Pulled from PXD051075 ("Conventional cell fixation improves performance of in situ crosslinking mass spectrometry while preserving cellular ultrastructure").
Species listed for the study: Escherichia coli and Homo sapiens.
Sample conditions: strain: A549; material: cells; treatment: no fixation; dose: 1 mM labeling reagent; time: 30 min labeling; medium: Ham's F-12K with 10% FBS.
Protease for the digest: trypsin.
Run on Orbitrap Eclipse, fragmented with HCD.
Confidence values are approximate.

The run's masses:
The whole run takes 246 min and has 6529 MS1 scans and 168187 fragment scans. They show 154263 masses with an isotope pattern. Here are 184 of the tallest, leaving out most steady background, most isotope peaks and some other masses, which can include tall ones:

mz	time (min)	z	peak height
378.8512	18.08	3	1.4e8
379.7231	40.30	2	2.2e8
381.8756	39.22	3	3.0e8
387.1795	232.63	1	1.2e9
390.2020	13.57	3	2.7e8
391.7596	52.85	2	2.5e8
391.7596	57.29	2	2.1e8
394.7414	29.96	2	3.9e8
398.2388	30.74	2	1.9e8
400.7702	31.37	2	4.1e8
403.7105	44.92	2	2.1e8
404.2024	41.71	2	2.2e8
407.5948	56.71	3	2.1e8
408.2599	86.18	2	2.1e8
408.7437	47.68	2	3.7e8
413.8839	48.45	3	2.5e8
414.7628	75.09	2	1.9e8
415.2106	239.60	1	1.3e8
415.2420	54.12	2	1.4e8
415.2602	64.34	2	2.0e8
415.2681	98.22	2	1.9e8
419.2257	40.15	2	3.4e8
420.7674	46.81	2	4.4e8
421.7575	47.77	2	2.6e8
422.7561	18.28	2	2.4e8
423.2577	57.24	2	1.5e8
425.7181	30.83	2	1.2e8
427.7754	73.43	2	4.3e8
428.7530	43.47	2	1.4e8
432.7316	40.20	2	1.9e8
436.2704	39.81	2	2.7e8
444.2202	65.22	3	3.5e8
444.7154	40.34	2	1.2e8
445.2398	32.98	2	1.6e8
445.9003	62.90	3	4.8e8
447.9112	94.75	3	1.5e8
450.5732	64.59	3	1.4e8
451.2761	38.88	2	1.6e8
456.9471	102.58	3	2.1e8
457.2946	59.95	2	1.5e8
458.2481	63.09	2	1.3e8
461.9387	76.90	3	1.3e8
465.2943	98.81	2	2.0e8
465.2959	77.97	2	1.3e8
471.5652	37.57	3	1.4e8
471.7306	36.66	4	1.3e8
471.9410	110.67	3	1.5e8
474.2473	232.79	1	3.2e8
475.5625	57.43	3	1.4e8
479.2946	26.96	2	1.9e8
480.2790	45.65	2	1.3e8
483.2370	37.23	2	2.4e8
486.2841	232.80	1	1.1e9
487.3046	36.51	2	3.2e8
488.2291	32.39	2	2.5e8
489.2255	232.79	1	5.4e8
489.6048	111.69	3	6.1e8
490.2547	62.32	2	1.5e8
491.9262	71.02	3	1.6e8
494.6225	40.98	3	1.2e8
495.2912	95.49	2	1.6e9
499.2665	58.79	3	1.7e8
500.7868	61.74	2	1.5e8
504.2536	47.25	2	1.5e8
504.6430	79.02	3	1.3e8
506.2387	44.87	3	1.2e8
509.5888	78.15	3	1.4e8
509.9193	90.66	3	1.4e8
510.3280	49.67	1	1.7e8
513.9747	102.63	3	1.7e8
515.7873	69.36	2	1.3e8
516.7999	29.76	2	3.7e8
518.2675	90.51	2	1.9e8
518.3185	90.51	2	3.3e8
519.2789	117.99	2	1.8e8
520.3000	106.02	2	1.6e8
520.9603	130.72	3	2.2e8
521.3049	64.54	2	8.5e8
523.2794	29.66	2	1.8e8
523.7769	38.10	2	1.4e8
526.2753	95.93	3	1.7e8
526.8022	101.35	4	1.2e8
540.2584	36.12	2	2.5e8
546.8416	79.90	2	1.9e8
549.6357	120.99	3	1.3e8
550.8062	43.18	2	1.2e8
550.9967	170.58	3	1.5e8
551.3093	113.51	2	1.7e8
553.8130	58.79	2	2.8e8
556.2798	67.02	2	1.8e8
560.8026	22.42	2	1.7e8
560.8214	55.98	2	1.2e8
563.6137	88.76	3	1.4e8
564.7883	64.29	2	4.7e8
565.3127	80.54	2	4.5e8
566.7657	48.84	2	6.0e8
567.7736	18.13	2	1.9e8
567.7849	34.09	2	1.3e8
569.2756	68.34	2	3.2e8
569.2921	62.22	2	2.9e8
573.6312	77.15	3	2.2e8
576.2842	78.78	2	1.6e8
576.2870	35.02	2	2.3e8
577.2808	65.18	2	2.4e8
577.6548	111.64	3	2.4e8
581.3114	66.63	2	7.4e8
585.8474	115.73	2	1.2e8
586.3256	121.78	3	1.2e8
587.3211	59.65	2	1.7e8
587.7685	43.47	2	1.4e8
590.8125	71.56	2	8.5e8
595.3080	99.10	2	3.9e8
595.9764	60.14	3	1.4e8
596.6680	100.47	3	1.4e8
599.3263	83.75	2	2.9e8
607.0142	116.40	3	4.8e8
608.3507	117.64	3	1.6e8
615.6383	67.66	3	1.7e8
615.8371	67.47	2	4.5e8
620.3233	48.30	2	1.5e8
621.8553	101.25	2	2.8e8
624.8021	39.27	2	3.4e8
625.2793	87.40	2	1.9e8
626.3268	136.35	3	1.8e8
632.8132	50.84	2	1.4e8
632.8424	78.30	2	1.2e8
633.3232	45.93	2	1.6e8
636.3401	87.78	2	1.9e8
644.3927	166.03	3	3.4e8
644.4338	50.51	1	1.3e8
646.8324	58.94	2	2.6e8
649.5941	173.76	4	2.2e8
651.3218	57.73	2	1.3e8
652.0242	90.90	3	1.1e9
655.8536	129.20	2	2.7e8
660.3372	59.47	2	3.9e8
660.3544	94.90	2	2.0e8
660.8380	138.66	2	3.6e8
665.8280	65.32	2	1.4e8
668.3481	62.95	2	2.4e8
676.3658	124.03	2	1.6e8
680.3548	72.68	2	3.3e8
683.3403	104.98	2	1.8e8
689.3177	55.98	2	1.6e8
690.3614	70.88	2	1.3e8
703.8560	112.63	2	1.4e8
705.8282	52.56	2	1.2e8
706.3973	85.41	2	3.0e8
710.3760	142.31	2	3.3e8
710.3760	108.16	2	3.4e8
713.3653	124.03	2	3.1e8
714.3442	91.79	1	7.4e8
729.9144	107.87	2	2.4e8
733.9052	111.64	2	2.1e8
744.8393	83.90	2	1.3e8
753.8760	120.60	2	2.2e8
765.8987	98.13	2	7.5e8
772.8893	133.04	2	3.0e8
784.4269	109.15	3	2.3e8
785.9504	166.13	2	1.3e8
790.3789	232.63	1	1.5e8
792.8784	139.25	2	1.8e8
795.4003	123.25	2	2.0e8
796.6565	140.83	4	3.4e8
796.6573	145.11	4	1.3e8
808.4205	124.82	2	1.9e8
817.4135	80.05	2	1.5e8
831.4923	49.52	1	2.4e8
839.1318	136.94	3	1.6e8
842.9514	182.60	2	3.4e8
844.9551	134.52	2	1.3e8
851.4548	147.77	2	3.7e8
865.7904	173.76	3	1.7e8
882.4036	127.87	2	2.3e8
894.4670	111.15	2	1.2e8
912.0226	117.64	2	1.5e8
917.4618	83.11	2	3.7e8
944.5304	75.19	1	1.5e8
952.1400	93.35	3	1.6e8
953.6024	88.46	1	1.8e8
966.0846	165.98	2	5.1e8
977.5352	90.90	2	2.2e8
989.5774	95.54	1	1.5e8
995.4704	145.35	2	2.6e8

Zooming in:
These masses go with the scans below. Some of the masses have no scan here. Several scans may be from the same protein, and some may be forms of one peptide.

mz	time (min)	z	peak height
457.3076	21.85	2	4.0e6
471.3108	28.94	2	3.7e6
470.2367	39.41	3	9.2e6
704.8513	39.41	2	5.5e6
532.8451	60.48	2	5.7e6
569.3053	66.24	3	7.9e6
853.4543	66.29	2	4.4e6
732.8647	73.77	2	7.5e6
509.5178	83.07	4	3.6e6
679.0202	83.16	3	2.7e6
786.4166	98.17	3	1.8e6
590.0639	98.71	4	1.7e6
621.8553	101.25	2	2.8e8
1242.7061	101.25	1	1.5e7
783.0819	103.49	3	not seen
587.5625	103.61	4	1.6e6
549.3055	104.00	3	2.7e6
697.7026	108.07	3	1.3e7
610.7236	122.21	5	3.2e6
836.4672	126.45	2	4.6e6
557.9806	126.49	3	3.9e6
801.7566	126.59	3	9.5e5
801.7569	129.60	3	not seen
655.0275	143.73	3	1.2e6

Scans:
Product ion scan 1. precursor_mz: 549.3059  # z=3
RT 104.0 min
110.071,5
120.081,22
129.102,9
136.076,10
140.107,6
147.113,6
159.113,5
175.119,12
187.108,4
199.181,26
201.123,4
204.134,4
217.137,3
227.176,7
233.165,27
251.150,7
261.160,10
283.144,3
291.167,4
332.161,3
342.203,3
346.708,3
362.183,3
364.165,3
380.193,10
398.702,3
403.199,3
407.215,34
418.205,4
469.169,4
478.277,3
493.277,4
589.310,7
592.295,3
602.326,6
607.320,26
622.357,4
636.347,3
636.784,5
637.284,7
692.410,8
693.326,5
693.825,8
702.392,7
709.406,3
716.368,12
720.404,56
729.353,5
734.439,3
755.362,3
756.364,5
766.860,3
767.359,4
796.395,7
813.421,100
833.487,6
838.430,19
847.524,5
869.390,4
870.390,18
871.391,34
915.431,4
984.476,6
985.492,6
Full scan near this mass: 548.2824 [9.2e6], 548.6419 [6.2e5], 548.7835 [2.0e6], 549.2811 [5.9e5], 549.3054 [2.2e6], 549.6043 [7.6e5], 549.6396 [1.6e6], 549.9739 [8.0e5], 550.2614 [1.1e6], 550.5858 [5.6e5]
Top candidate: ELHINLIPNK[Propionyl]QDR - 0.90
Ions assigned: 813.421 (y6), 720.404 (b6), 407.215 (y6 2+), 607.320 (b5), 199.181 (internal LI-CO), 716.368 (y5), 175.119 (y1), 380.193 (b3), 692.410 (a6), 589.310 (b5-H2O), 702.392 (y11 2+), 227.176 (internal LI), 251.150 (internal LH), 796.395 (y6-NH3), 833.487 (b7), 602.326 (y4), 110.071 (immonium H), 493.277 (b4), 418.205 (y3), 478.277 (internal LHIN), 398.702 (y6-NH3 2+), 362.183 (b3-H2O)

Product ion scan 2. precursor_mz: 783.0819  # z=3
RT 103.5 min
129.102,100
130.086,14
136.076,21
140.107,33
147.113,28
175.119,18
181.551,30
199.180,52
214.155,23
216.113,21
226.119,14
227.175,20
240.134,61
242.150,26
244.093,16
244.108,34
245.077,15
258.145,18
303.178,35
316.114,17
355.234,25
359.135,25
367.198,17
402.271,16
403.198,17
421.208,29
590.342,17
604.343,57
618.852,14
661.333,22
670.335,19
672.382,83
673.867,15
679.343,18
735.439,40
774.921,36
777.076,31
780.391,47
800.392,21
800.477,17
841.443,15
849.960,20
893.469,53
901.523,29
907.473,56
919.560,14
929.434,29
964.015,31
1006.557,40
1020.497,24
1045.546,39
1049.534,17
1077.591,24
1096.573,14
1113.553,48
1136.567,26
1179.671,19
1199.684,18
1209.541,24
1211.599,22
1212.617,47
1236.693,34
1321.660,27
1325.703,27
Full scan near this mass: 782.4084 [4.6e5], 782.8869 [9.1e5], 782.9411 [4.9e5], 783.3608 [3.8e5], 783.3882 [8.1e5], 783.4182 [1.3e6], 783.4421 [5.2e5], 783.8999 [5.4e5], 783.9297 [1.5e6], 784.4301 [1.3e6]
Top candidate: EKYIDQEELNK[Propionyl]TKPIWTR - 0.85
Ions assigned: 672.382 (y5), 240.134 (b2-H2O), 907.473 (y14 2+), 1045.546 (y16 2+), 777.076 (p-H2O 3+), 964.015 (y15 2+), 421.208 (b3), 901.523 (y7), 136.076 (immonium Y), 849.960 (y13 2+), 175.119 (y1), 258.145 (b2), 1199.684 (y9), 403.198 (b3-H2O), 800.477 (y6), 841.443 (y13-NH3 2+)

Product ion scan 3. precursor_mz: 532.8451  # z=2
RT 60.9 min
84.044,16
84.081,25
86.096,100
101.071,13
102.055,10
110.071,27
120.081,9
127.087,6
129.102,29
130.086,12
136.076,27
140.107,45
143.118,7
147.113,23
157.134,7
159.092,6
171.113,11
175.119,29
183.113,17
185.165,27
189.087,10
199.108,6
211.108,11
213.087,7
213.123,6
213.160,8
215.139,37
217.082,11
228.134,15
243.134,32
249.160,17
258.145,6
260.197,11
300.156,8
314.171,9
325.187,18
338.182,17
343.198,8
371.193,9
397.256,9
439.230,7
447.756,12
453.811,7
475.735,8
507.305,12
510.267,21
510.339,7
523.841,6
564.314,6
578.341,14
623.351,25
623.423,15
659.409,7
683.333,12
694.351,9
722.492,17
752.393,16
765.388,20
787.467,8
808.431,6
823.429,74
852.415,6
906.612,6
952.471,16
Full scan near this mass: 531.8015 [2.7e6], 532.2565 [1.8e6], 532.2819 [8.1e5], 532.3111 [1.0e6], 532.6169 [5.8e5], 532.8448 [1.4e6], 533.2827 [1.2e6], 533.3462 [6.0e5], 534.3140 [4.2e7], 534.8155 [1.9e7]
Top candidate: GTK[Propionyl]VILHLK - 0.90
Ions assigned: 86.096 (immonium L/I), 129.102 (y1-H2O), 110.071 (immonium H), 84.081 (immonium K-NH3), 147.113 (y1), 325.187 (b3-H2O), 722.492 (y6), 623.423 (y5), 130.086 (y1-NH3), 260.197 (y2), 397.256 (y3), 343.198 (b3), 510.339 (y4), 453.811 (y7 2+), 523.841 (p-H2O 2+), 213.123 (b4-NH3 2+), 906.612 (y7)

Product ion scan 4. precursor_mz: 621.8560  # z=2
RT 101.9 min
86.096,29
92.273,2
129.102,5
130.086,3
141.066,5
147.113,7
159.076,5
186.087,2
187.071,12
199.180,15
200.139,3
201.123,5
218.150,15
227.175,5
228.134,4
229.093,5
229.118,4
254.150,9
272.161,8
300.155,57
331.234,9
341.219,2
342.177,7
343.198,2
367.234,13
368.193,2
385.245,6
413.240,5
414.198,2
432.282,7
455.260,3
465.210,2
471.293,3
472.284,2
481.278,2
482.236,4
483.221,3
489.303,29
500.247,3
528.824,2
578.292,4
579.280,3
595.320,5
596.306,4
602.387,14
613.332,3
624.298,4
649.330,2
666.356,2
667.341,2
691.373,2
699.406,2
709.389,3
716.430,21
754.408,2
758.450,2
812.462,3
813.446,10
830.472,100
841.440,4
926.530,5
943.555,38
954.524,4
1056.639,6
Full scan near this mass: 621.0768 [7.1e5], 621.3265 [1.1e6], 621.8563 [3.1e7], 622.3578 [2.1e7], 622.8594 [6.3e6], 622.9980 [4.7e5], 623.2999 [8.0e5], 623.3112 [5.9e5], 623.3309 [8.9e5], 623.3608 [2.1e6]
Top candidate: ADLINNLGTIAK - 0.99
Ions assigned: 830.472 (y8), 300.155 (b3), 943.555 (y9), 86.096 (immonium L/I), 489.303 (y5), 716.430 (y7), 199.180 (internal LI-CO), 218.150 (y2), 602.387 (y6), 187.071 (b2), 813.446 (y8-NH3), 331.234 (y3), 272.161 (a3), 147.113 (y1), 342.177 (internal INN), 432.282 (y4), 385.245 (a4), 1056.639 (y10), 201.123 (y2-NH3), 159.076 (a2), 413.240 (b4), 229.093 (internal NN), 227.175 (internal LI), 926.530 (y9-NH3), 129.102 (y1-H2O), 228.134 (internal IN), 624.298 (b6-NH3), 229.118 (internal DL), 455.260 (internal LINN), 130.086 (y1-NH3), 812.462 (y8-H2O), 200.139 (y2-H2O), 471.293 (y5-H2O), 528.824 (y10 2+), 472.284 (y9 2+), 699.406 (y7-NH3), 343.198 (internal GTIA), 754.408 (b7), 341.219 (internal LIN)

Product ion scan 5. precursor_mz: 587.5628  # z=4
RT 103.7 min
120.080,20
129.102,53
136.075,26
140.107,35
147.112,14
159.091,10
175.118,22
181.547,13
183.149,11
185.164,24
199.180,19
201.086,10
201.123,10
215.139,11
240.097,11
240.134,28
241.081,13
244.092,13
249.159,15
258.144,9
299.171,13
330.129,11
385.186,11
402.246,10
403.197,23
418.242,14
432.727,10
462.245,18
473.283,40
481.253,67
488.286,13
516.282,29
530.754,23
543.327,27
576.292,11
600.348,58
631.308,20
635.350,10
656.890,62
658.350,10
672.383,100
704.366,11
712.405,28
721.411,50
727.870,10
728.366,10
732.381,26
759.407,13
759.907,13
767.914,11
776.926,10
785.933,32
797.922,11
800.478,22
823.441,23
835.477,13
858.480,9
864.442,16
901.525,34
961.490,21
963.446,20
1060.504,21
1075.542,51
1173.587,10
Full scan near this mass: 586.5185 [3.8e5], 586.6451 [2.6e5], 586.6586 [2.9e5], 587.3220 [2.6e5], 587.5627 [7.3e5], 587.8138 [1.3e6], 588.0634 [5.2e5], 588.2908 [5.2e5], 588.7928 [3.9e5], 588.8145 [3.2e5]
The same neutral mass as scan 2, in a different charge state and at about the same time. Recurring here: scan 2's b2, y1, y5, y6 and y7.
Top candidate: EKYIDQEELNK[Propionyl]TKPIWTR - 0.90
Ions assigned: 672.383 (y5), 656.890 (y10 2+), 600.348 (y9 2+), 721.411 (y11 2+), 901.525 (y7), 785.933 (y12 2+), 516.282 (b4-H2O), 240.134 (b2-H2O), 712.405 (y11-H2O 2+), 543.327 (y8 2+), 136.075 (immonium Y), 403.197 (b3-H2O), 175.118 (y1), 800.478 (y6), 631.308 (b5-H2O), 462.245 (y3), 244.092 (internal DQ), 299.171 (internal NK[Propionyl]), 159.091 (immonium W), 776.926 (y12-H2O 2+), 258.144 (b2)

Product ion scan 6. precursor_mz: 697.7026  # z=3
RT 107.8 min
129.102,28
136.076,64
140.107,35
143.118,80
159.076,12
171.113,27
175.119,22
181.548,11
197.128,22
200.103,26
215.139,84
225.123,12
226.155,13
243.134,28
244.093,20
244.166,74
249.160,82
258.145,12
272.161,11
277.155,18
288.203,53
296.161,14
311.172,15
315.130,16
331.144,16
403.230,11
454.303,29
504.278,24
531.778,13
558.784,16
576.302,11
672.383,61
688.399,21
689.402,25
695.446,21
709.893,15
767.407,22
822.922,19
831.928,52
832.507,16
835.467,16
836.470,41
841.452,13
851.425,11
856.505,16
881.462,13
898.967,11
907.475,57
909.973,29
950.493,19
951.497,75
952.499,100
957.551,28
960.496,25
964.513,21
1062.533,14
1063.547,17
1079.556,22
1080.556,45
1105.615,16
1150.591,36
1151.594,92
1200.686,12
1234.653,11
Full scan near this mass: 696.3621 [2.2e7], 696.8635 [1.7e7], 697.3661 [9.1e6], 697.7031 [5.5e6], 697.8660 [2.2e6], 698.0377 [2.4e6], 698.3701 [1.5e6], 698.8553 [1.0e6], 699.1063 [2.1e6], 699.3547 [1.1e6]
Top candidate: YIDQEELNKTK[Propionyl]PIWTR at M+1 - 0.40
Ions assigned: 249.160 (a2), 136.076 (immonium Y), 672.383 (y5), 907.475 (y14 2+), 957.551 (y7), 175.119 (y1), 277.155 (b2), 856.505 (y6), 841.452 (y13-NH3 2+), 898.967 (b14-H2O 2+)

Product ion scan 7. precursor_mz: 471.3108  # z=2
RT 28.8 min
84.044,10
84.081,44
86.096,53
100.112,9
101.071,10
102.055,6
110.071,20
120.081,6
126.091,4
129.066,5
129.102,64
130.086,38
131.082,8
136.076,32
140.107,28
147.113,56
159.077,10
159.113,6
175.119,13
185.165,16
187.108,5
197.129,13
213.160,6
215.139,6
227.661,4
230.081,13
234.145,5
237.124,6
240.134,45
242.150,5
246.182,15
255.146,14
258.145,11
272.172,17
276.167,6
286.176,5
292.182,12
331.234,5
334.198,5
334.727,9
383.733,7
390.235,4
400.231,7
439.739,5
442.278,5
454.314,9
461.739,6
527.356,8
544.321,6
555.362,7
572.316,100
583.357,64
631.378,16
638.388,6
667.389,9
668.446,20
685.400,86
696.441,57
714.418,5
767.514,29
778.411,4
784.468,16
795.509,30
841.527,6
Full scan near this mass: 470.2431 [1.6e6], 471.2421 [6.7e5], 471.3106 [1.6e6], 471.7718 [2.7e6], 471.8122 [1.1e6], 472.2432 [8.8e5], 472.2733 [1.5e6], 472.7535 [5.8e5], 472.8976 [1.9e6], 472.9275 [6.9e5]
Top candidate: RIK[Propionyl]EIVK - 0.90
Ions assigned: 129.102 (y1-H2O), 583.357 (b4), 696.441 (b5), 147.113 (y1), 86.096 (immonium L/I), 84.081 (immonium K-NH3), 130.086 (y1-NH3), 795.509 (b6), 767.514 (a6), 668.446 (a5), 246.182 (y2), 292.182 (b4 2+), 84.044 (immonium E-H2O), 454.314 (b3), 555.362 (a4), 102.055 (immonium E)

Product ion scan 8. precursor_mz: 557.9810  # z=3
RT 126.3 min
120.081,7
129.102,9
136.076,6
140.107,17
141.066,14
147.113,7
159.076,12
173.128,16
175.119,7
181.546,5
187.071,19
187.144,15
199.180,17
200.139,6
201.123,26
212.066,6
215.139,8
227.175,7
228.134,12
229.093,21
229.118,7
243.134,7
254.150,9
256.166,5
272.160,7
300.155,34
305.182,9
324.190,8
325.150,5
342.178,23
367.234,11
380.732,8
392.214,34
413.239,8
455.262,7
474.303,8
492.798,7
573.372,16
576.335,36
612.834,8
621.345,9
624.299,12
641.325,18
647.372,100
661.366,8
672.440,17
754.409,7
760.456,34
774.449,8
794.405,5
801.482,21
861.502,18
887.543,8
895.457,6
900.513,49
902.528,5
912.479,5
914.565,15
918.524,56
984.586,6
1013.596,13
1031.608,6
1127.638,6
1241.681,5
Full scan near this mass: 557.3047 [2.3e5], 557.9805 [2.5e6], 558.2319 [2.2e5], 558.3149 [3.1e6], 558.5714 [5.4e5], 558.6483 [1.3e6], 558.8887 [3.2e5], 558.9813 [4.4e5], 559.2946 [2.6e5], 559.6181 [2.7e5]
Against scan 4, the neutral mass is about 429.22 Da heavier. The peaks in common include scan 4's b2, b3, b4, b7 and y1. Shifted by that mass: scan 4's y2 to 647.372 (y6 here), y3 to 760.456 (y7 here), y4 to 861.502 (y8 here), y5 to 918.524 (y9 here), y6 to 1031.608 (y10 here).
Top candidate: ADLINNLGTIAK[Propionyl]SGTK - 0.90
Ions assigned: 647.372 (y6), 918.524 (y9), 900.513 (y9-H2O), 576.335 (y5), 760.456 (y7), 300.155 (b3), 392.214 (y4), 201.123 (internal DL-CO), 342.178 (internal INN), 229.093 (internal NN), 187.071 (b2), 641.325 (b6), 861.502 (y8), 199.180 (internal LI-CO), 187.144 (internal TI-CO), 1013.596 (y10-H2O), 159.076 (a2), 624.299 (b6-NH3), 228.134 (internal IN), 305.182 (y3), 129.102 (y1-H2O), 621.345 (y12-H2O 2+), 380.732 (y7 2+), 215.139 (internal TI), 413.239 (b4), 324.190 (y6 2+), 147.113 (y1), 227.175 (internal LI), 229.118 (internal DL), 754.409 (b7), 455.262 (internal LINN), 272.160 (a3), 200.139 (internal IN-CO), 1127.638 (y11-H2O), 895.457 (b9-NH3), 1031.608 (y10), 256.166 (internal AK[Propionyl]), 794.405 (b8-NH3), 912.479 (b9), 1241.681 (y12-H2O)

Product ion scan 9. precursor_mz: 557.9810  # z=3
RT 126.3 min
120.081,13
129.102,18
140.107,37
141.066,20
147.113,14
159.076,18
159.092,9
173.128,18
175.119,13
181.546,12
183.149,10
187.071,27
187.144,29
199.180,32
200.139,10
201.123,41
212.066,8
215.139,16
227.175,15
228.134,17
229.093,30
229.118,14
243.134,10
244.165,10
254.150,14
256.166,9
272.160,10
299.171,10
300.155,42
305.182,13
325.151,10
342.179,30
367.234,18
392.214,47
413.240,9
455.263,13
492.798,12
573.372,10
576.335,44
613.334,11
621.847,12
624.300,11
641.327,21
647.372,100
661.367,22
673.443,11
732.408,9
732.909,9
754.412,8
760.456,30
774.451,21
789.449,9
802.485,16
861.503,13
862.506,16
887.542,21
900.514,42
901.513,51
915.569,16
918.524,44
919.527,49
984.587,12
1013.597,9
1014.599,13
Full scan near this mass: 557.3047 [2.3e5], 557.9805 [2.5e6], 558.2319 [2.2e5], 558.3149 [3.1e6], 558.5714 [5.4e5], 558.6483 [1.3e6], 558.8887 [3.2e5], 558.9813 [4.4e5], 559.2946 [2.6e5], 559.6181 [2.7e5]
Same precursor as scan 8 and at about the same time. The peaks in common include that scan's y1, y3, y4, y5, y6, y7, y8 and y9.
Top candidate: ADLINNLGTIAK[Propionyl]SGTK - 0.90
Ions assigned: 647.372 (y6), 919.527 (y9 isotope), 392.214 (y4), 576.335 (y5), 918.524 (y9), 300.155 (b3), 900.514 (y9-H2O), 201.123 (internal DL-CO), 199.180 (internal LI-CO), 229.093 (internal NN), 760.456 (y7), 342.179 (internal INN), 187.144 (internal TI-CO), 187.071 (b2), 641.327 (b6), 159.076 (a2), 129.102 (y1-H2O), 228.134 (internal IN), 215.139 (internal TI), 227.175 (internal LI), 229.118 (internal DL), 147.113 (y1), 861.503 (y8), 455.263 (internal LINN), 305.182 (y3), 613.334 (a6), 624.300 (b6-NH3), 272.160 (a3), 200.139 (internal IN-CO), 1013.597 (y10-H2O), 256.166 (internal AK[Propionyl]), 413.240 (b4), 754.412 (b7)

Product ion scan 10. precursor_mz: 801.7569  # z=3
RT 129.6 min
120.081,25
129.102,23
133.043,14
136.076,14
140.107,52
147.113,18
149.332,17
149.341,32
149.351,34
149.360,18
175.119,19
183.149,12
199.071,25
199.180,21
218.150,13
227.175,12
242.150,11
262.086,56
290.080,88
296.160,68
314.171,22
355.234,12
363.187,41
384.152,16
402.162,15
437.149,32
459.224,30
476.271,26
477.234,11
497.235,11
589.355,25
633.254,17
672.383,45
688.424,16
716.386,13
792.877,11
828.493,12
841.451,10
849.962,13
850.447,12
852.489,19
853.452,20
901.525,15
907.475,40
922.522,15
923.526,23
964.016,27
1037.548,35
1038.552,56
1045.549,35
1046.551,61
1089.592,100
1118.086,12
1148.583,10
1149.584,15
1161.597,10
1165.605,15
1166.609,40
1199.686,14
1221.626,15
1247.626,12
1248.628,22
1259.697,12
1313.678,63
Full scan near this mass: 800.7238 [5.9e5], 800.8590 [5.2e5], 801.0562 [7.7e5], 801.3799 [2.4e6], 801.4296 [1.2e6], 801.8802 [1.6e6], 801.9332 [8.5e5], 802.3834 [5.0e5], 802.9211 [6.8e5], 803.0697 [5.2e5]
Top candidate: EK[Propionyl]YIDQEELNK[Propionyl]TKPIWTR - 0.40
Ions assigned: 296.160 (b2-H2O), 672.383 (y5), 907.475 (y14 2+), 1045.549 (y16 2+), 459.224 (b3-H2O), 964.016 (y15 2+), 314.171 (b2), 175.119 (y1), 901.525 (y7), 136.076 (immonium Y), 1199.686 (y9), 849.962 (y13 2+), 477.234 (b3), 841.451 (y13-NH3 2+)

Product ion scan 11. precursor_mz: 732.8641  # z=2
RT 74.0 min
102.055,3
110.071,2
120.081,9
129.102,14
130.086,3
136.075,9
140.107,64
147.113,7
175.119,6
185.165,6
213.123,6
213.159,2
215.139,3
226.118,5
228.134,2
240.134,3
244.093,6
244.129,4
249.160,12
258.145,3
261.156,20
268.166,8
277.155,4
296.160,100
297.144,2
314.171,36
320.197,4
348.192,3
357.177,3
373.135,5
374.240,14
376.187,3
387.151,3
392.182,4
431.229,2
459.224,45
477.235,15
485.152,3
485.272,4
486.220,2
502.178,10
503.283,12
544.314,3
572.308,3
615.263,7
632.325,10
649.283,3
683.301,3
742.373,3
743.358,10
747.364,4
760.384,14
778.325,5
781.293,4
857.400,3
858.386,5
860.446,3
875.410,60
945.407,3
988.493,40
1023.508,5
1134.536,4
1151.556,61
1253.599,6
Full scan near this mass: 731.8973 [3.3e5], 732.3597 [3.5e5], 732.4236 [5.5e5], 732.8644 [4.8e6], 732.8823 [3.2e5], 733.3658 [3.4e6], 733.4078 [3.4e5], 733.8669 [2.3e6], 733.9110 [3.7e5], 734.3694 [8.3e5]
Top candidate: EK[Propionyl]YIDQEELNK - 0.90
Ions assigned: 296.160 (b2-H2O), 1151.556 (y9), 875.410 (y7), 459.224 (b3-H2O), 988.493 (y8), 314.171 (b2), 261.156 (y2), 477.235 (b3), 760.384 (y6), 374.240 (y3), 129.102 (y1-H2O), 249.160 (internal YI-CO), 503.283 (y4), 632.325 (y5), 743.358 (y6-NH3), 502.178 (internal DQEE), 136.075 (immonium Y), 147.113 (y1), 244.093 (internal DQ), 373.135 (internal DQE), 858.386 (y7-NH3), 244.129 (y2-NH3), 1134.536 (y9-NH3), 392.182 (internal YID), 320.197 (internal K[Propionyl]Y-CO), 485.272 (y4-H2O), 277.155 (internal YI), 102.055 (a1), 572.308 (b4-H2O), 357.177 (internal IDQ), 387.151 (internal QEE), 130.086 (y1-NH3), 348.192 (internal K[Propionyl]Y), 857.400 (y7-H2O), 742.373 (y6-H2O), 228.134 (internal LN), 486.220 (internal IDQE), 297.144 (b2-NH3)

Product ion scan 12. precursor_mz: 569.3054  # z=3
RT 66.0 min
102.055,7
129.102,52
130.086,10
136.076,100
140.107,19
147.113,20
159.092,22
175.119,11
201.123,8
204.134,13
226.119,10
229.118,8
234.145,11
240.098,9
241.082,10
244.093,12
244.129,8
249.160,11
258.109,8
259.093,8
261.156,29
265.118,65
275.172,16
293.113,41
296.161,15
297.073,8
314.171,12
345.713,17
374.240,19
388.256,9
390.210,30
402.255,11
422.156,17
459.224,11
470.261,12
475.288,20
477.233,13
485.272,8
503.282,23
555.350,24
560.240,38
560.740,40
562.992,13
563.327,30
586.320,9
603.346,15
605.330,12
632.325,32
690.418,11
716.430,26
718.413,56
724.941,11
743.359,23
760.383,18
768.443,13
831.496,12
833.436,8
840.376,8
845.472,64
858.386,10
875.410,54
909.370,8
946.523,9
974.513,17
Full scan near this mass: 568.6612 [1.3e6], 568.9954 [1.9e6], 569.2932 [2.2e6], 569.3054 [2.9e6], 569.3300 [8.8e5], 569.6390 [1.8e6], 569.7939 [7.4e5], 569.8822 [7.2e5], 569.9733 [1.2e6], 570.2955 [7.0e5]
Relative to scan 11, the neutral mass is about 241.18 Da heavier. Shared peaks include that scan's y1, y2, y3, y4, y5, y6 and y7. Moved by the same mass: that scan's b2 to 555.350 (b4 here), b3 to 718.413 (b5 here).
Top candidate: IKEK[Propionyl]YIDQEELNK - 0.85
Ions assigned: 136.076 (immonium Y), 718.413 (b5), 875.410 (y7), 129.102 (y1-H2O), 632.325 (y5), 261.156 (y2), 555.350 (b4), 743.359 (y6-NH3), 503.282 (y4), 147.113 (y1), 374.240 (y3), 760.383 (y6), 477.233 (internal EK[Propionyl]Y), 605.330 (internal KEK[Propionyl]Y), 831.496 (b6), 459.224 (internal EK[Propionyl]Y-H2O), 690.418 (a5), 858.386 (y7-NH3), 130.086 (y1-NH3), 946.523 (b7), 244.129 (y2-NH3), 485.272 (y4-H2O), 102.055 (immonium E)

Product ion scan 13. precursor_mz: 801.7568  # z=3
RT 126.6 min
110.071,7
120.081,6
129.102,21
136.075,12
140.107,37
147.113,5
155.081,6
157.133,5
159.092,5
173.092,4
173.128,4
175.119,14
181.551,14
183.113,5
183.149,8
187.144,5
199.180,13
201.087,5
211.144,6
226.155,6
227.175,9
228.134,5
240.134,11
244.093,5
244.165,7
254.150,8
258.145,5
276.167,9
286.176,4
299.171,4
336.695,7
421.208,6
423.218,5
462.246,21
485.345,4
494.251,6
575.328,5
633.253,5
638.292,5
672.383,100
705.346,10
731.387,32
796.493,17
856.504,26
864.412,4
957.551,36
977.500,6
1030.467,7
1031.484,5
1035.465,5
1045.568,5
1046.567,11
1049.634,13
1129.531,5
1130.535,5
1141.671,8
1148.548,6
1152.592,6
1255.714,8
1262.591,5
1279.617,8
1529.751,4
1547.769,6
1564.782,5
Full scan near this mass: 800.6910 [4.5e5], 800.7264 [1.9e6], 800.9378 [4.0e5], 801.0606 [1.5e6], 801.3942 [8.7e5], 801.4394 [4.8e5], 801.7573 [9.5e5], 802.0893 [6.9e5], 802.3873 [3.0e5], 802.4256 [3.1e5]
Against scan 2, the neutral mass is about 56.02 Da heavier. Recurring here: that scan's b2, b3, y1 and y5. Moved by the same mass: scan 2's y6 to 856.504, y7 to 957.551, y9 to 1255.714.
Top candidate: EKYIDQEELNK[Propionyl]TK[Propionyl]PIWTR - 0.90
Ions assigned: 672.383 (y5), 957.551 (y7), 856.504 (y6), 462.246 (y3), 175.119 (y1), 136.075 (immonium Y), 240.134 (b2-H2O), 276.167 (y2), 183.149 (internal PI-CO), 1255.714 (y9), 1141.671 (y8), 336.695 (y5 2+), 421.208 (b3), 1148.548 (b9), 1547.769 (b12), 211.144 (internal PI), 1035.465 (b8), 1130.535 (b9-H2O), 575.328 (y4), 1262.591 (b10), 159.092 (immonium W), 228.134 (internal LN), 244.093 (internal DQ), 258.145 (b2), 286.176 (internal K[Propionyl]T), 1529.751 (b12-H2O), 299.171 (internal NK[Propionyl])

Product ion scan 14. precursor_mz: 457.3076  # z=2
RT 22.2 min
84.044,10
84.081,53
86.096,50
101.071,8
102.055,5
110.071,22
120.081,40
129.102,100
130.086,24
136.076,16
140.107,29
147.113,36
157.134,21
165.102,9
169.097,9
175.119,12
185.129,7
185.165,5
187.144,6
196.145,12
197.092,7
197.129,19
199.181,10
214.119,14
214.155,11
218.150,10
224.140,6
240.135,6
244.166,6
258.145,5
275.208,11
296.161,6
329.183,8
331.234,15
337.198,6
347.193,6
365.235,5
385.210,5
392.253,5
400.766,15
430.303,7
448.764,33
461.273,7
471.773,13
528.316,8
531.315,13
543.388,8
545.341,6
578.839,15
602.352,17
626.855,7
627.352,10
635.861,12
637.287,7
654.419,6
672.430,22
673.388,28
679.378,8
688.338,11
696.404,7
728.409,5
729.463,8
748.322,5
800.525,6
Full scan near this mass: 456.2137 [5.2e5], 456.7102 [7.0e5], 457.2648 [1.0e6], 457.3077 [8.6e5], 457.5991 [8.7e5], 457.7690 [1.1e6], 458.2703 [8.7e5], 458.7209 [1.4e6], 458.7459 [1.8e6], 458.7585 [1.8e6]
Top candidate: IKEIVK[Propionyl]K - 0.90
Ions assigned: 129.102 (y1-H2O), 84.081 (immonium K-NH3), 86.096 (immonium L/I), 147.113 (y1), 130.086 (y1-NH3), 672.430 (y5), 400.766 (y6 2+), 331.234 (y2), 84.044 (immonium E-H2O), 543.388 (y4), 430.303 (y3), 800.525 (y6), 654.419 (y5-H2O), 102.055 (immonium E), 392.253 (y6-NH3 2+)

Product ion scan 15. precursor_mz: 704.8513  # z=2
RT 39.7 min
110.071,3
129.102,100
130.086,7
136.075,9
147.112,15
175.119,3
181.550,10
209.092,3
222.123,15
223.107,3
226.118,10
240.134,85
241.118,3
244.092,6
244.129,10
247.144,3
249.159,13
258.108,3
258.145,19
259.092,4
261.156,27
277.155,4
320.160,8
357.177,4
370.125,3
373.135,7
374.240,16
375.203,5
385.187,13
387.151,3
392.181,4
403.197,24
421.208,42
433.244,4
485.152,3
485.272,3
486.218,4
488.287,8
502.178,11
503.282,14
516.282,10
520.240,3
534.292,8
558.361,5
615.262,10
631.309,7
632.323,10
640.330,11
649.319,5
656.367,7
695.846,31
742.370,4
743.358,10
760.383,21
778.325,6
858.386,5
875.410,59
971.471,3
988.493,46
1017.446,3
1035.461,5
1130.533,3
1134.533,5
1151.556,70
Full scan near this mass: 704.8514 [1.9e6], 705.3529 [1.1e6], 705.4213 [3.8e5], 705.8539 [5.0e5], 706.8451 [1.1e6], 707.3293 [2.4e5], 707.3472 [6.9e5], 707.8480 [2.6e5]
Compared with scan 11, the neutral mass is about 56.03 Da lighter. Shared peaks include that scan's y2, y3, y4, y5, y6, y7, y8 and y9. Shifted by that mass: scan 11's b2 to 258.145, b3 to 421.208.
Top candidate: EKYIDQEELNK - 0.99
Ions assigned: 129.102 (y1-H2O), 240.134 (b2-H2O), 1151.556 (y9), 875.410 (y7), 988.493 (y8), 421.208 (b3), 695.846 (p-H2O 2+), 261.156 (y2), 403.197 (b3-H2O), 760.383 (y6), 258.145 (b2), 374.240 (y3), 147.112 (y1), 503.282 (y4), 249.159 (internal YI-CO), 502.178 (internal DQEE), 640.330 (y10 2+), 743.358 (y6-NH3), 516.282 (b4-H2O), 632.323 (y5), 244.129 (y2-NH3), 136.075 (immonium Y), 534.292 (b4), 130.086 (y1-NH3), 631.309 (b5-H2O), 373.135 (internal DQE), 244.092 (internal DQ), 649.319 (b5), 1035.461 (b8), 1134.533 (y9-NH3), 858.386 (y7-NH3), 259.092 (internal EE), 392.181 (internal YID), 357.177 (internal IDQ), 277.155 (internal YI), 486.218 (internal IDQE), 742.370 (y6-H2O), 485.272 (y4-H2O), 1017.446 (b8-H2O), 520.240 (internal YIDQ), 241.118 (b2-NH3), 258.108 (internal QE), 1130.533 (b9-H2O), 387.151 (internal QEE), 971.471 (y8-NH3)

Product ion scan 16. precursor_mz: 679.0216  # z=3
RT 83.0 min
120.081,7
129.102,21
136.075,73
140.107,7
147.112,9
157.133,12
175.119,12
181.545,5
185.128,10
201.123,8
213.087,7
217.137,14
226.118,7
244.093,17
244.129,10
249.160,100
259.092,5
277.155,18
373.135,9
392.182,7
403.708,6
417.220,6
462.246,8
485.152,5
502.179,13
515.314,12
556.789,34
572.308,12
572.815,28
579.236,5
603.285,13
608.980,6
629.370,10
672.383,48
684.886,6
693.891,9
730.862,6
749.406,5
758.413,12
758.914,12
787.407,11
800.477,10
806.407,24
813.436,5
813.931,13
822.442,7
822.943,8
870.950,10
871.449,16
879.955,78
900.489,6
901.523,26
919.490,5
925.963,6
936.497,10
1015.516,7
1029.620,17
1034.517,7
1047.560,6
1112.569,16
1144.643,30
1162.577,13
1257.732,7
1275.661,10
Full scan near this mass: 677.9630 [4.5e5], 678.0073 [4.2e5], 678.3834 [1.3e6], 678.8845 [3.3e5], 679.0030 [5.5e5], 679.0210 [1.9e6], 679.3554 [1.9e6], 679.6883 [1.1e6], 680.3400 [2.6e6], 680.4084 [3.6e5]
Compared with scan 5, the neutral mass is about 312.18 Da lighter. Recurring here: that scan's y1, y3, y5, y6 and y7.
Top candidate: YIDQEELN[Deamidated]KTKPIWTR - 0.99
Ions assigned: 249.160 (a2), 879.955 (y14 2+), 136.075 (immonium Y), 672.383 (y5), 1144.643 (y9), 901.523 (y7), 277.155 (b2), 244.093 (internal DQ), 1029.620 (y8), 871.449 (b14-H2O 2+), 502.179 (internal DQEE), 813.931 (y13-NH3 2+), 175.119 (y1), 758.914 (y12 2+ isotope), 758.413 (y12 2+), 515.314 (y8 2+), 787.407 (b13 2+), 629.370 (y10 2+), 870.950 (y14-H2O 2+), 800.477 (y6), 244.129 (internal N[Deamidated]K), 936.497 (y15 2+), 373.135 (internal DQE), 693.891 (y11 2+), 822.943 (y13 2+ isotope), 462.246 (y3), 392.182 (b3), 1257.732 (y10), 822.442 (y13 2+), 730.862 (b12 2+), 684.886 (y11-H2O 2+), 813.436 (y13-H2O 2+), 259.092 (internal EE), 749.406 (y12-H2O 2+)

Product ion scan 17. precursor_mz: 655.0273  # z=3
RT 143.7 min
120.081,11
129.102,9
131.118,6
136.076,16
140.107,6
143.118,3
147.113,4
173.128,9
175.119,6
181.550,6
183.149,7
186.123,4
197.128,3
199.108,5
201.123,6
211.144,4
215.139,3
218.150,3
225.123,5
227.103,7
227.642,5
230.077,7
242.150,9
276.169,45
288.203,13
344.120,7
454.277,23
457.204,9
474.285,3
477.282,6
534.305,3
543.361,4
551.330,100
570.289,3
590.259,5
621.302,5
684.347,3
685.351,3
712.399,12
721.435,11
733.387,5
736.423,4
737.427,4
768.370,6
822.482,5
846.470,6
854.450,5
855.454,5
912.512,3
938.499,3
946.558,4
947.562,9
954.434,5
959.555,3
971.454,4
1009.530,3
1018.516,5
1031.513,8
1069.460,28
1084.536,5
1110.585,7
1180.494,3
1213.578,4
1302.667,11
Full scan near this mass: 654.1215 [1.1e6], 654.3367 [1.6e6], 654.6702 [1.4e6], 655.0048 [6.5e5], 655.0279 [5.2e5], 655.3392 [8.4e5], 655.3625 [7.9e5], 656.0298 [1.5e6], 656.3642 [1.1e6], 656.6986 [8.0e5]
Top candidate: K[Propionyl]HSQFIGYPITLFVEK - 0.40
Ions assigned: 136.076 (immonium Y), 120.081 (immonium F), 129.102 (y1-H2O), 854.450 (b7), 147.113 (y1), 946.558 (y8), 736.423 (y6), 684.347 (b5)

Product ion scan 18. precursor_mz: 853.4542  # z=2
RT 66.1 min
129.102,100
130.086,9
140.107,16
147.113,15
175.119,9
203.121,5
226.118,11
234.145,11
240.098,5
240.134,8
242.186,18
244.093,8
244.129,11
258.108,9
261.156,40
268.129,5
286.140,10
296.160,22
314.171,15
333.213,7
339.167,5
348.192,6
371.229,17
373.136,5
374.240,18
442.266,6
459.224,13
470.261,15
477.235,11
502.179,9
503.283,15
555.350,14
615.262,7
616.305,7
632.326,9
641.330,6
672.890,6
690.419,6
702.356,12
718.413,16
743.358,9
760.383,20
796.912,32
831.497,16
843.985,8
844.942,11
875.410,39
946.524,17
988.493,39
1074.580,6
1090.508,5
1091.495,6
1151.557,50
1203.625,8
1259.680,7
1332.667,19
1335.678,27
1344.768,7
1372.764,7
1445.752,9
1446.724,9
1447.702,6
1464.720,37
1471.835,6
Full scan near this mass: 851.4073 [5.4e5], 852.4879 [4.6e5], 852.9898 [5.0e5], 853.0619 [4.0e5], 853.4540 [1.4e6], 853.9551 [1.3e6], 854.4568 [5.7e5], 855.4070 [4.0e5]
The same neutral mass as scan 12, in a different charge state and at about the same time. Shared peaks include scan 12's b7, y1, y2, y3, y4, y5, y6 and y7.
Top candidate: IKEK[Propionyl]YIDQEELNK - 0.90
Ions assigned: 129.102 (y1-H2O), 1151.557 (y9), 261.156 (y2), 875.410 (y7), 988.493 (y8), 1464.720 (y11), 796.912 (y12 2+), 1335.678 (y10), 296.160 (internal EK[Propionyl]-H2O), 760.383 (y6), 1332.667 (b10), 374.240 (y3), 242.186 (b2), 946.524 (b7), 371.229 (b3), 831.497 (b6), 718.413 (b5), 314.171 (internal EK[Propionyl]), 503.283 (y4), 147.113 (y1), 555.350 (b4), 459.224 (internal EK[Propionyl]Y-H2O), 244.129 (y2-NH3), 844.942 (p-NH3 2+), 477.235 (internal EK[Propionyl]Y), 502.179 (internal DQEE), 743.358 (y6-NH3), 258.108 (internal QE), 130.086 (y1-NH3), 632.326 (y5), 1445.752 (b11), 1203.625 (b9), 244.093 (internal DQ), 690.419 (a5), 1074.580 (b8), 348.192 (internal K[Propionyl]Y), 442.266 (internal KEK[Propionyl]), 1447.702 (y11-NH3), 240.098 (internal QE-H2O), 373.136 (internal DQE)

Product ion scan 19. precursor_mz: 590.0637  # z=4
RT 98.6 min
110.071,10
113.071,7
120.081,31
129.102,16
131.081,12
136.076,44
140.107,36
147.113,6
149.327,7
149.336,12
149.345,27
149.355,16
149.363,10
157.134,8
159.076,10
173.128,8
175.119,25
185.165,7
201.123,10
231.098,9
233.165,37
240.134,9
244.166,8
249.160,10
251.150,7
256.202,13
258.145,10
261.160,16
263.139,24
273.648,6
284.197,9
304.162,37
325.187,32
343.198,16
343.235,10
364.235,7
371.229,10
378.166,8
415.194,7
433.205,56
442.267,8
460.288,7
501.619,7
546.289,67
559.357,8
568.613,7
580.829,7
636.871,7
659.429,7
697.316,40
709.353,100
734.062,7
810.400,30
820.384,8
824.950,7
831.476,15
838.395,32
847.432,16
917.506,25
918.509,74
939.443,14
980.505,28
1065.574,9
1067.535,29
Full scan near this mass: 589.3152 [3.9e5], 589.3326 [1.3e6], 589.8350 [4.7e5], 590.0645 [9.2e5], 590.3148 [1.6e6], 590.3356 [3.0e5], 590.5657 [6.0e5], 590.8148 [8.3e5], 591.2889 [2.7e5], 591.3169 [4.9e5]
Top candidate: GTK[Propionyl]VILHLKEDQTEYLEER - 0.90
Ions assigned: 709.353 (y5), 546.289 (y4), 433.205 (y3), 136.076 (immonium Y), 304.162 (y2), 325.187 (b3-H2O), 838.395 (y6), 175.119 (y1), 343.198 (b3), 939.443 (y7), 256.202 (internal K[Propionyl]V-CO), 131.081 (a2), 110.071 (immonium H), 159.076 (b2), 371.229 (internal LKE), 258.145 (internal KE), 231.098 (internal TE), 284.197 (internal K[Propionyl]V), 240.134 (internal KE-H2O), 442.267 (b4), 820.384 (y6-H2O), 251.150 (internal LH), 364.235 (internal ILH), 636.871 (b11-H2O 2+), 415.194 (y3-H2O), 824.950 (b14 2+), 273.648 (y4 2+)

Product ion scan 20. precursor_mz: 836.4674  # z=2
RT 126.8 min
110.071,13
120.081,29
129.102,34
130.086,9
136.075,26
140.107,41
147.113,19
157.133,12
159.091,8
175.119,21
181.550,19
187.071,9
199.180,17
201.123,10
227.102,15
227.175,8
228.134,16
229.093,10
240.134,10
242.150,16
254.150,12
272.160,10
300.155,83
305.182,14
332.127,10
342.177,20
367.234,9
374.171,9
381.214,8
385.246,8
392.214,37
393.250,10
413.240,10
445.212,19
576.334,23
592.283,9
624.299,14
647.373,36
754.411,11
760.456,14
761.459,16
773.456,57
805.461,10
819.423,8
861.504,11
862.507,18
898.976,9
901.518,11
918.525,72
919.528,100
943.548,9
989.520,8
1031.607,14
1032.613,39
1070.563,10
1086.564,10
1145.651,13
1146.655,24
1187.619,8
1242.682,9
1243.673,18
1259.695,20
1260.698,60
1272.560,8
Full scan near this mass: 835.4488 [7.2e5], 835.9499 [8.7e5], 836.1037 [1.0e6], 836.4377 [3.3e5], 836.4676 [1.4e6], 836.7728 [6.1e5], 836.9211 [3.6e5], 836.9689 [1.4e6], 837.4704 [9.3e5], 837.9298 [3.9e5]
The same neutral mass as scan 8, at another charge. The peaks in common include scan 8's y3, y4, y5, y6, y7, y8, y9 and y10.
Top candidate: ADLINNLGTIAK[Propionyl]SGTK - 0.90
Ions assigned: 300.155 (b3), 918.525 (y9), 392.214 (y4), 647.373 (y6), 129.102 (y1-H2O), 576.334 (y5), 342.177 (internal INN), 1259.695 (y12), 147.113 (y1), 624.299 (b6-NH3), 305.182 (y3), 1031.607 (y10), 760.456 (y7), 1145.651 (y11), 754.411 (b7), 861.504 (y8), 272.160 (a3), 413.240 (b4), 187.071 (b2), 130.086 (y1-NH3), 385.246 (a4)

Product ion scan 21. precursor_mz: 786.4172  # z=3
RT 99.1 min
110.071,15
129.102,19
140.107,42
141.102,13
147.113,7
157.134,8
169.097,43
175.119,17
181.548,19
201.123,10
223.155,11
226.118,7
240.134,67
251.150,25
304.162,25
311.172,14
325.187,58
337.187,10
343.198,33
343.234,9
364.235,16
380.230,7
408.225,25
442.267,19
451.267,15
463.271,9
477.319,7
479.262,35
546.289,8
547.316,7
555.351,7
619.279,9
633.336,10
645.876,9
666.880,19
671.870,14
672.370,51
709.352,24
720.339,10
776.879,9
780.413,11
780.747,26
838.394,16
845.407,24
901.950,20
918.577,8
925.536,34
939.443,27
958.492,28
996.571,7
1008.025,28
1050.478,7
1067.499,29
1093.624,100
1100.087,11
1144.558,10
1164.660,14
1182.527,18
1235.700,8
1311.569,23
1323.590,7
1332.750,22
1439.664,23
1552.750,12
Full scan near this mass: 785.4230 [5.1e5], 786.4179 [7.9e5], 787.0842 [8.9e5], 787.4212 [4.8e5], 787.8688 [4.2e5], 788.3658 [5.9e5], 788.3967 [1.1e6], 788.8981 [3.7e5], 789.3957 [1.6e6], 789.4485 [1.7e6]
The same neutral mass as scan 19, in a different charge state. Shared peaks include scan 19's b3, b4, y1, y2, y4, y5, y6 and y7.
Top candidate: GTK[Propionyl]VILHLKEDQTEYLEER - 0.90
Ions assigned: 325.187 (b3-H2O), 343.198 (b3), 1067.499 (y8), 958.492 (y15 2+), 1008.025 (y16 2+), 939.443 (y7), 780.747 (p-NH3 3+), 251.150 (internal LH), 304.162 (y2), 709.352 (y5), 845.407 (y13 2+), 1439.664 (y11), 1311.569 (y10), 901.950 (y14 2+), 442.267 (b4), 1182.527 (y9), 175.119 (y1), 364.235 (internal ILH), 838.394 (y6), 110.071 (immonium H), 1552.750 (y12), 780.413 (p-H2O 3+), 223.155 (internal LH-CO), 1100.087 (y17 2+), 720.339 (y11 2+), 645.876 (b11 2+), 776.879 (y12 2+), 546.289 (y4), 918.577 (b8), 1050.478 (y8-NH3), 477.319 (internal ILHL), 555.351 (b5)

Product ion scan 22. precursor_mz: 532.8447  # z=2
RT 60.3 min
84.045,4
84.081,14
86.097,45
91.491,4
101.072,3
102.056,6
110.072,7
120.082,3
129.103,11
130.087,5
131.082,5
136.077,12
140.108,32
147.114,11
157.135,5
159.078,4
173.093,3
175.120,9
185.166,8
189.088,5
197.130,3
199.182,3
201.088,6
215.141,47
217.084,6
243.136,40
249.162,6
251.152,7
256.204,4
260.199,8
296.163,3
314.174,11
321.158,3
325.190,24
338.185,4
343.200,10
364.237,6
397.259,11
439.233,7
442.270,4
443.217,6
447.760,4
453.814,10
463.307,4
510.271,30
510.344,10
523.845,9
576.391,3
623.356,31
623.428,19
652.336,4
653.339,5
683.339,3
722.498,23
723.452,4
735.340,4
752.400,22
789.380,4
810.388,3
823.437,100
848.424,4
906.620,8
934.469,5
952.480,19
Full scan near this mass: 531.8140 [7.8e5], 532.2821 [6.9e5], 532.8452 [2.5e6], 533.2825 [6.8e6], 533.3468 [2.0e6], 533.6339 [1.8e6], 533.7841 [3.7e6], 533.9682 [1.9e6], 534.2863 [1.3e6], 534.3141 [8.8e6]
The same precursor as scan 3. Recurring here: that scan's y1, y2, y3, y4, y5, y6, y7 and y7 2+.
Top candidate: GTK[Propionyl]VILHLK - 0.90
Ions assigned: 86.097 (immonium L/I), 325.190 (b3-H2O), 722.498 (y6), 623.428 (y5), 84.081 (immonium K-NH3), 129.103 (y1-H2O), 397.259 (y3), 147.114 (y1), 453.814 (y7 2+), 343.200 (b3), 510.344 (y4), 523.845 (p-H2O 2+), 260.199 (y2), 906.620 (y7), 110.072 (immonium H), 364.237 (internal ILH), 131.082 (a2), 130.087 (y1-NH3), 159.078 (b2), 442.270 (b4), 463.307 (internal VILH)

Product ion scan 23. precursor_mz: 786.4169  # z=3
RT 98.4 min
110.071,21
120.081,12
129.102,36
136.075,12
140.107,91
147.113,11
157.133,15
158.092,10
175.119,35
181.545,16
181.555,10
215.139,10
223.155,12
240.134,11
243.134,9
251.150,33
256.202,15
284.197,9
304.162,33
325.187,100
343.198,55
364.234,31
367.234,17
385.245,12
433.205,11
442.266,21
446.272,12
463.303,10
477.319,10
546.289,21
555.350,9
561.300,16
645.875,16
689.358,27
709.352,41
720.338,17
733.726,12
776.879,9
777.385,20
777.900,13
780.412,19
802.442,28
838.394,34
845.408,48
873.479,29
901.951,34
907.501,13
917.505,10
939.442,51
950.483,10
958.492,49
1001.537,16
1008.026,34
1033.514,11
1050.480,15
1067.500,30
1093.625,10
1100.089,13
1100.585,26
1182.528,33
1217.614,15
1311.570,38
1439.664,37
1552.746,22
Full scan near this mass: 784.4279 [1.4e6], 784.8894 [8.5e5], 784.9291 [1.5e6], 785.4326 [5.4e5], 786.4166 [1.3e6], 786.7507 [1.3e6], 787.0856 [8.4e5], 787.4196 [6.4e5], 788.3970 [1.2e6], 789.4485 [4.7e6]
Same precursor as scan 21. Shared peaks include scan 21's y11 2+, y12, y12 2+, y13 2+, y14 2+, y15 2+, y16 2+ and y17 2+.
Top candidate: GTK[Propionyl]VILHLKEDQTEYLEER - 0.90
Ions assigned: 325.187 (b3-H2O), 343.198 (b3), 939.442 (y7), 958.492 (y15 2+), 845.408 (y13 2+), 709.352 (y5), 1311.570 (y10), 1439.664 (y11), 175.119 (y1), 901.951 (y14 2+), 1008.026 (y16 2+), 838.394 (y6), 304.162 (y2), 251.150 (internal LH), 1182.528 (y9), 364.234 (internal ILH), 1067.500 (y8), 1100.585 (y17 2+ isotope), 1552.746 (y12), 442.266 (b4), 110.071 (immonium H), 546.289 (y4), 780.412 (p-H2O 3+), 720.338 (y11 2+), 367.234 (internal TK[Propionyl]V-H2O), 645.875 (b11 2+), 1050.480 (y8-NH3), 256.202 (internal K[Propionyl]V-CO), 1100.089 (y17 2+), 385.245 (internal TK[Propionyl]V), 223.155 (internal LH-CO), 136.075 (immonium Y), 733.726 (y17 3+), 433.205 (y3), 158.092 (y1-NH3), 215.139 (internal LE-CO), 463.303 (internal VILH), 477.319 (internal ILHL), 776.879 (y12 2+), 555.350 (b5), 243.134 (internal LE), 284.197 (internal K[Propionyl]V)

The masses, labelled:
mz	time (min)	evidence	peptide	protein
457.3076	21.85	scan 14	IKEIVK[Propionyl]K	HSP90AA1 (or a close relative)
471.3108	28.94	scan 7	RIK[Propionyl]EIVK	HSP90AA1 (or a close relative)
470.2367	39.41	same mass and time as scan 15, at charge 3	EKYIDQEELNK	HSP90AA1 (or a close relative)
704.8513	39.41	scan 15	EKYIDQEELNK	HSP90AA1 (or a close relative)
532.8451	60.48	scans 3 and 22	GTK[Propionyl]VILHLK	HSP90AA1 (or a close relative)
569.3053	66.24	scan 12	IKEK[Propionyl]YIDQEELNK	HSP90AA1 (or a close relative)
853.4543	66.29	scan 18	IKEK[Propionyl]YIDQEELNK	HSP90AA1 (or a close relative)
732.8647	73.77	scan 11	EK[Propionyl]YIDQEELNK	HSP90AA1 (or a close relative)
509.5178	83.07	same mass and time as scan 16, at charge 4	YIDQEELN[Deamidated]KTKPIWTR	HSP90AA1 (or a close relative)
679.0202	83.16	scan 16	YIDQEELN[Deamidated]KTKPIWTR	HSP90AA1 (or a close relative)
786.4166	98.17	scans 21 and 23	GTK[Propionyl]VILHLKEDQTEYLEER	HSP90AA1 (or a close relative)
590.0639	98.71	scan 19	GTK[Propionyl]VILHLKEDQTEYLEER	HSP90AA1 (or a close relative)
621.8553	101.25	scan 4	ADLINNLGTIAK	HSP90AA1 (or a close relative)
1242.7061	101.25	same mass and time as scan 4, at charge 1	ADLINNLGTIAK	HSP90AA1 (or a close relative)
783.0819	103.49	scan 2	EKYIDQEELNK[Propionyl]TKPIWTR	HSP90AA1 (or a close relative)
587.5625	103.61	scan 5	EKYIDQEELNK[Propionyl]TKPIWTR	HSP90AA1 (or a close relative)
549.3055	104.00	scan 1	ELHINLIPNK[Propionyl]QDR	HSP90AA1
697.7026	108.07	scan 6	YIDQEELNKTK[Propionyl]PIWTR at M+1 (only a guess)	HSP90AA1 (or a close relative), if the peptide is right
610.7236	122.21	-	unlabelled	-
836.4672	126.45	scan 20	ADLINNLGTIAK[Propionyl]SGTK	HSP90AA1 (or a close relative)
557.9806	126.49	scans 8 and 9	ADLINNLGTIAK[Propionyl]SGTK	HSP90AA1 (or a close relative)
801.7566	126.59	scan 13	EKYIDQEELNK[Propionyl]TK[Propionyl]PIWTR	HSP90AA1 (or a close relative)
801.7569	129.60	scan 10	EK[Propionyl]YIDQEELNK[Propionyl]TKPIWTR (only a guess)	HSP90AA1 (or a close relative), if the peptide is right
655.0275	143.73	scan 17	K[Propionyl]HSQFIGYPITLFVEK (only a guess)	HSP90AA1 (or a close relative), if the peptide is right

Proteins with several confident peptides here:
- Scans 1, 2, 3, 4, 5, 7, 8, 9, 11, 12, 13, 14, 15, 16, 18, 19, 20, 21, 22 and 23: 11 peptides of Heat shock protein HSP 90-alpha (HSP90AA1, P07900). These scans cover residues 75-87, 101-116, 183-209 and 280-299 of its 732 residues. 10 of the peptides could also come from a close relative. Scans 6, 10 and 17 may belong here too.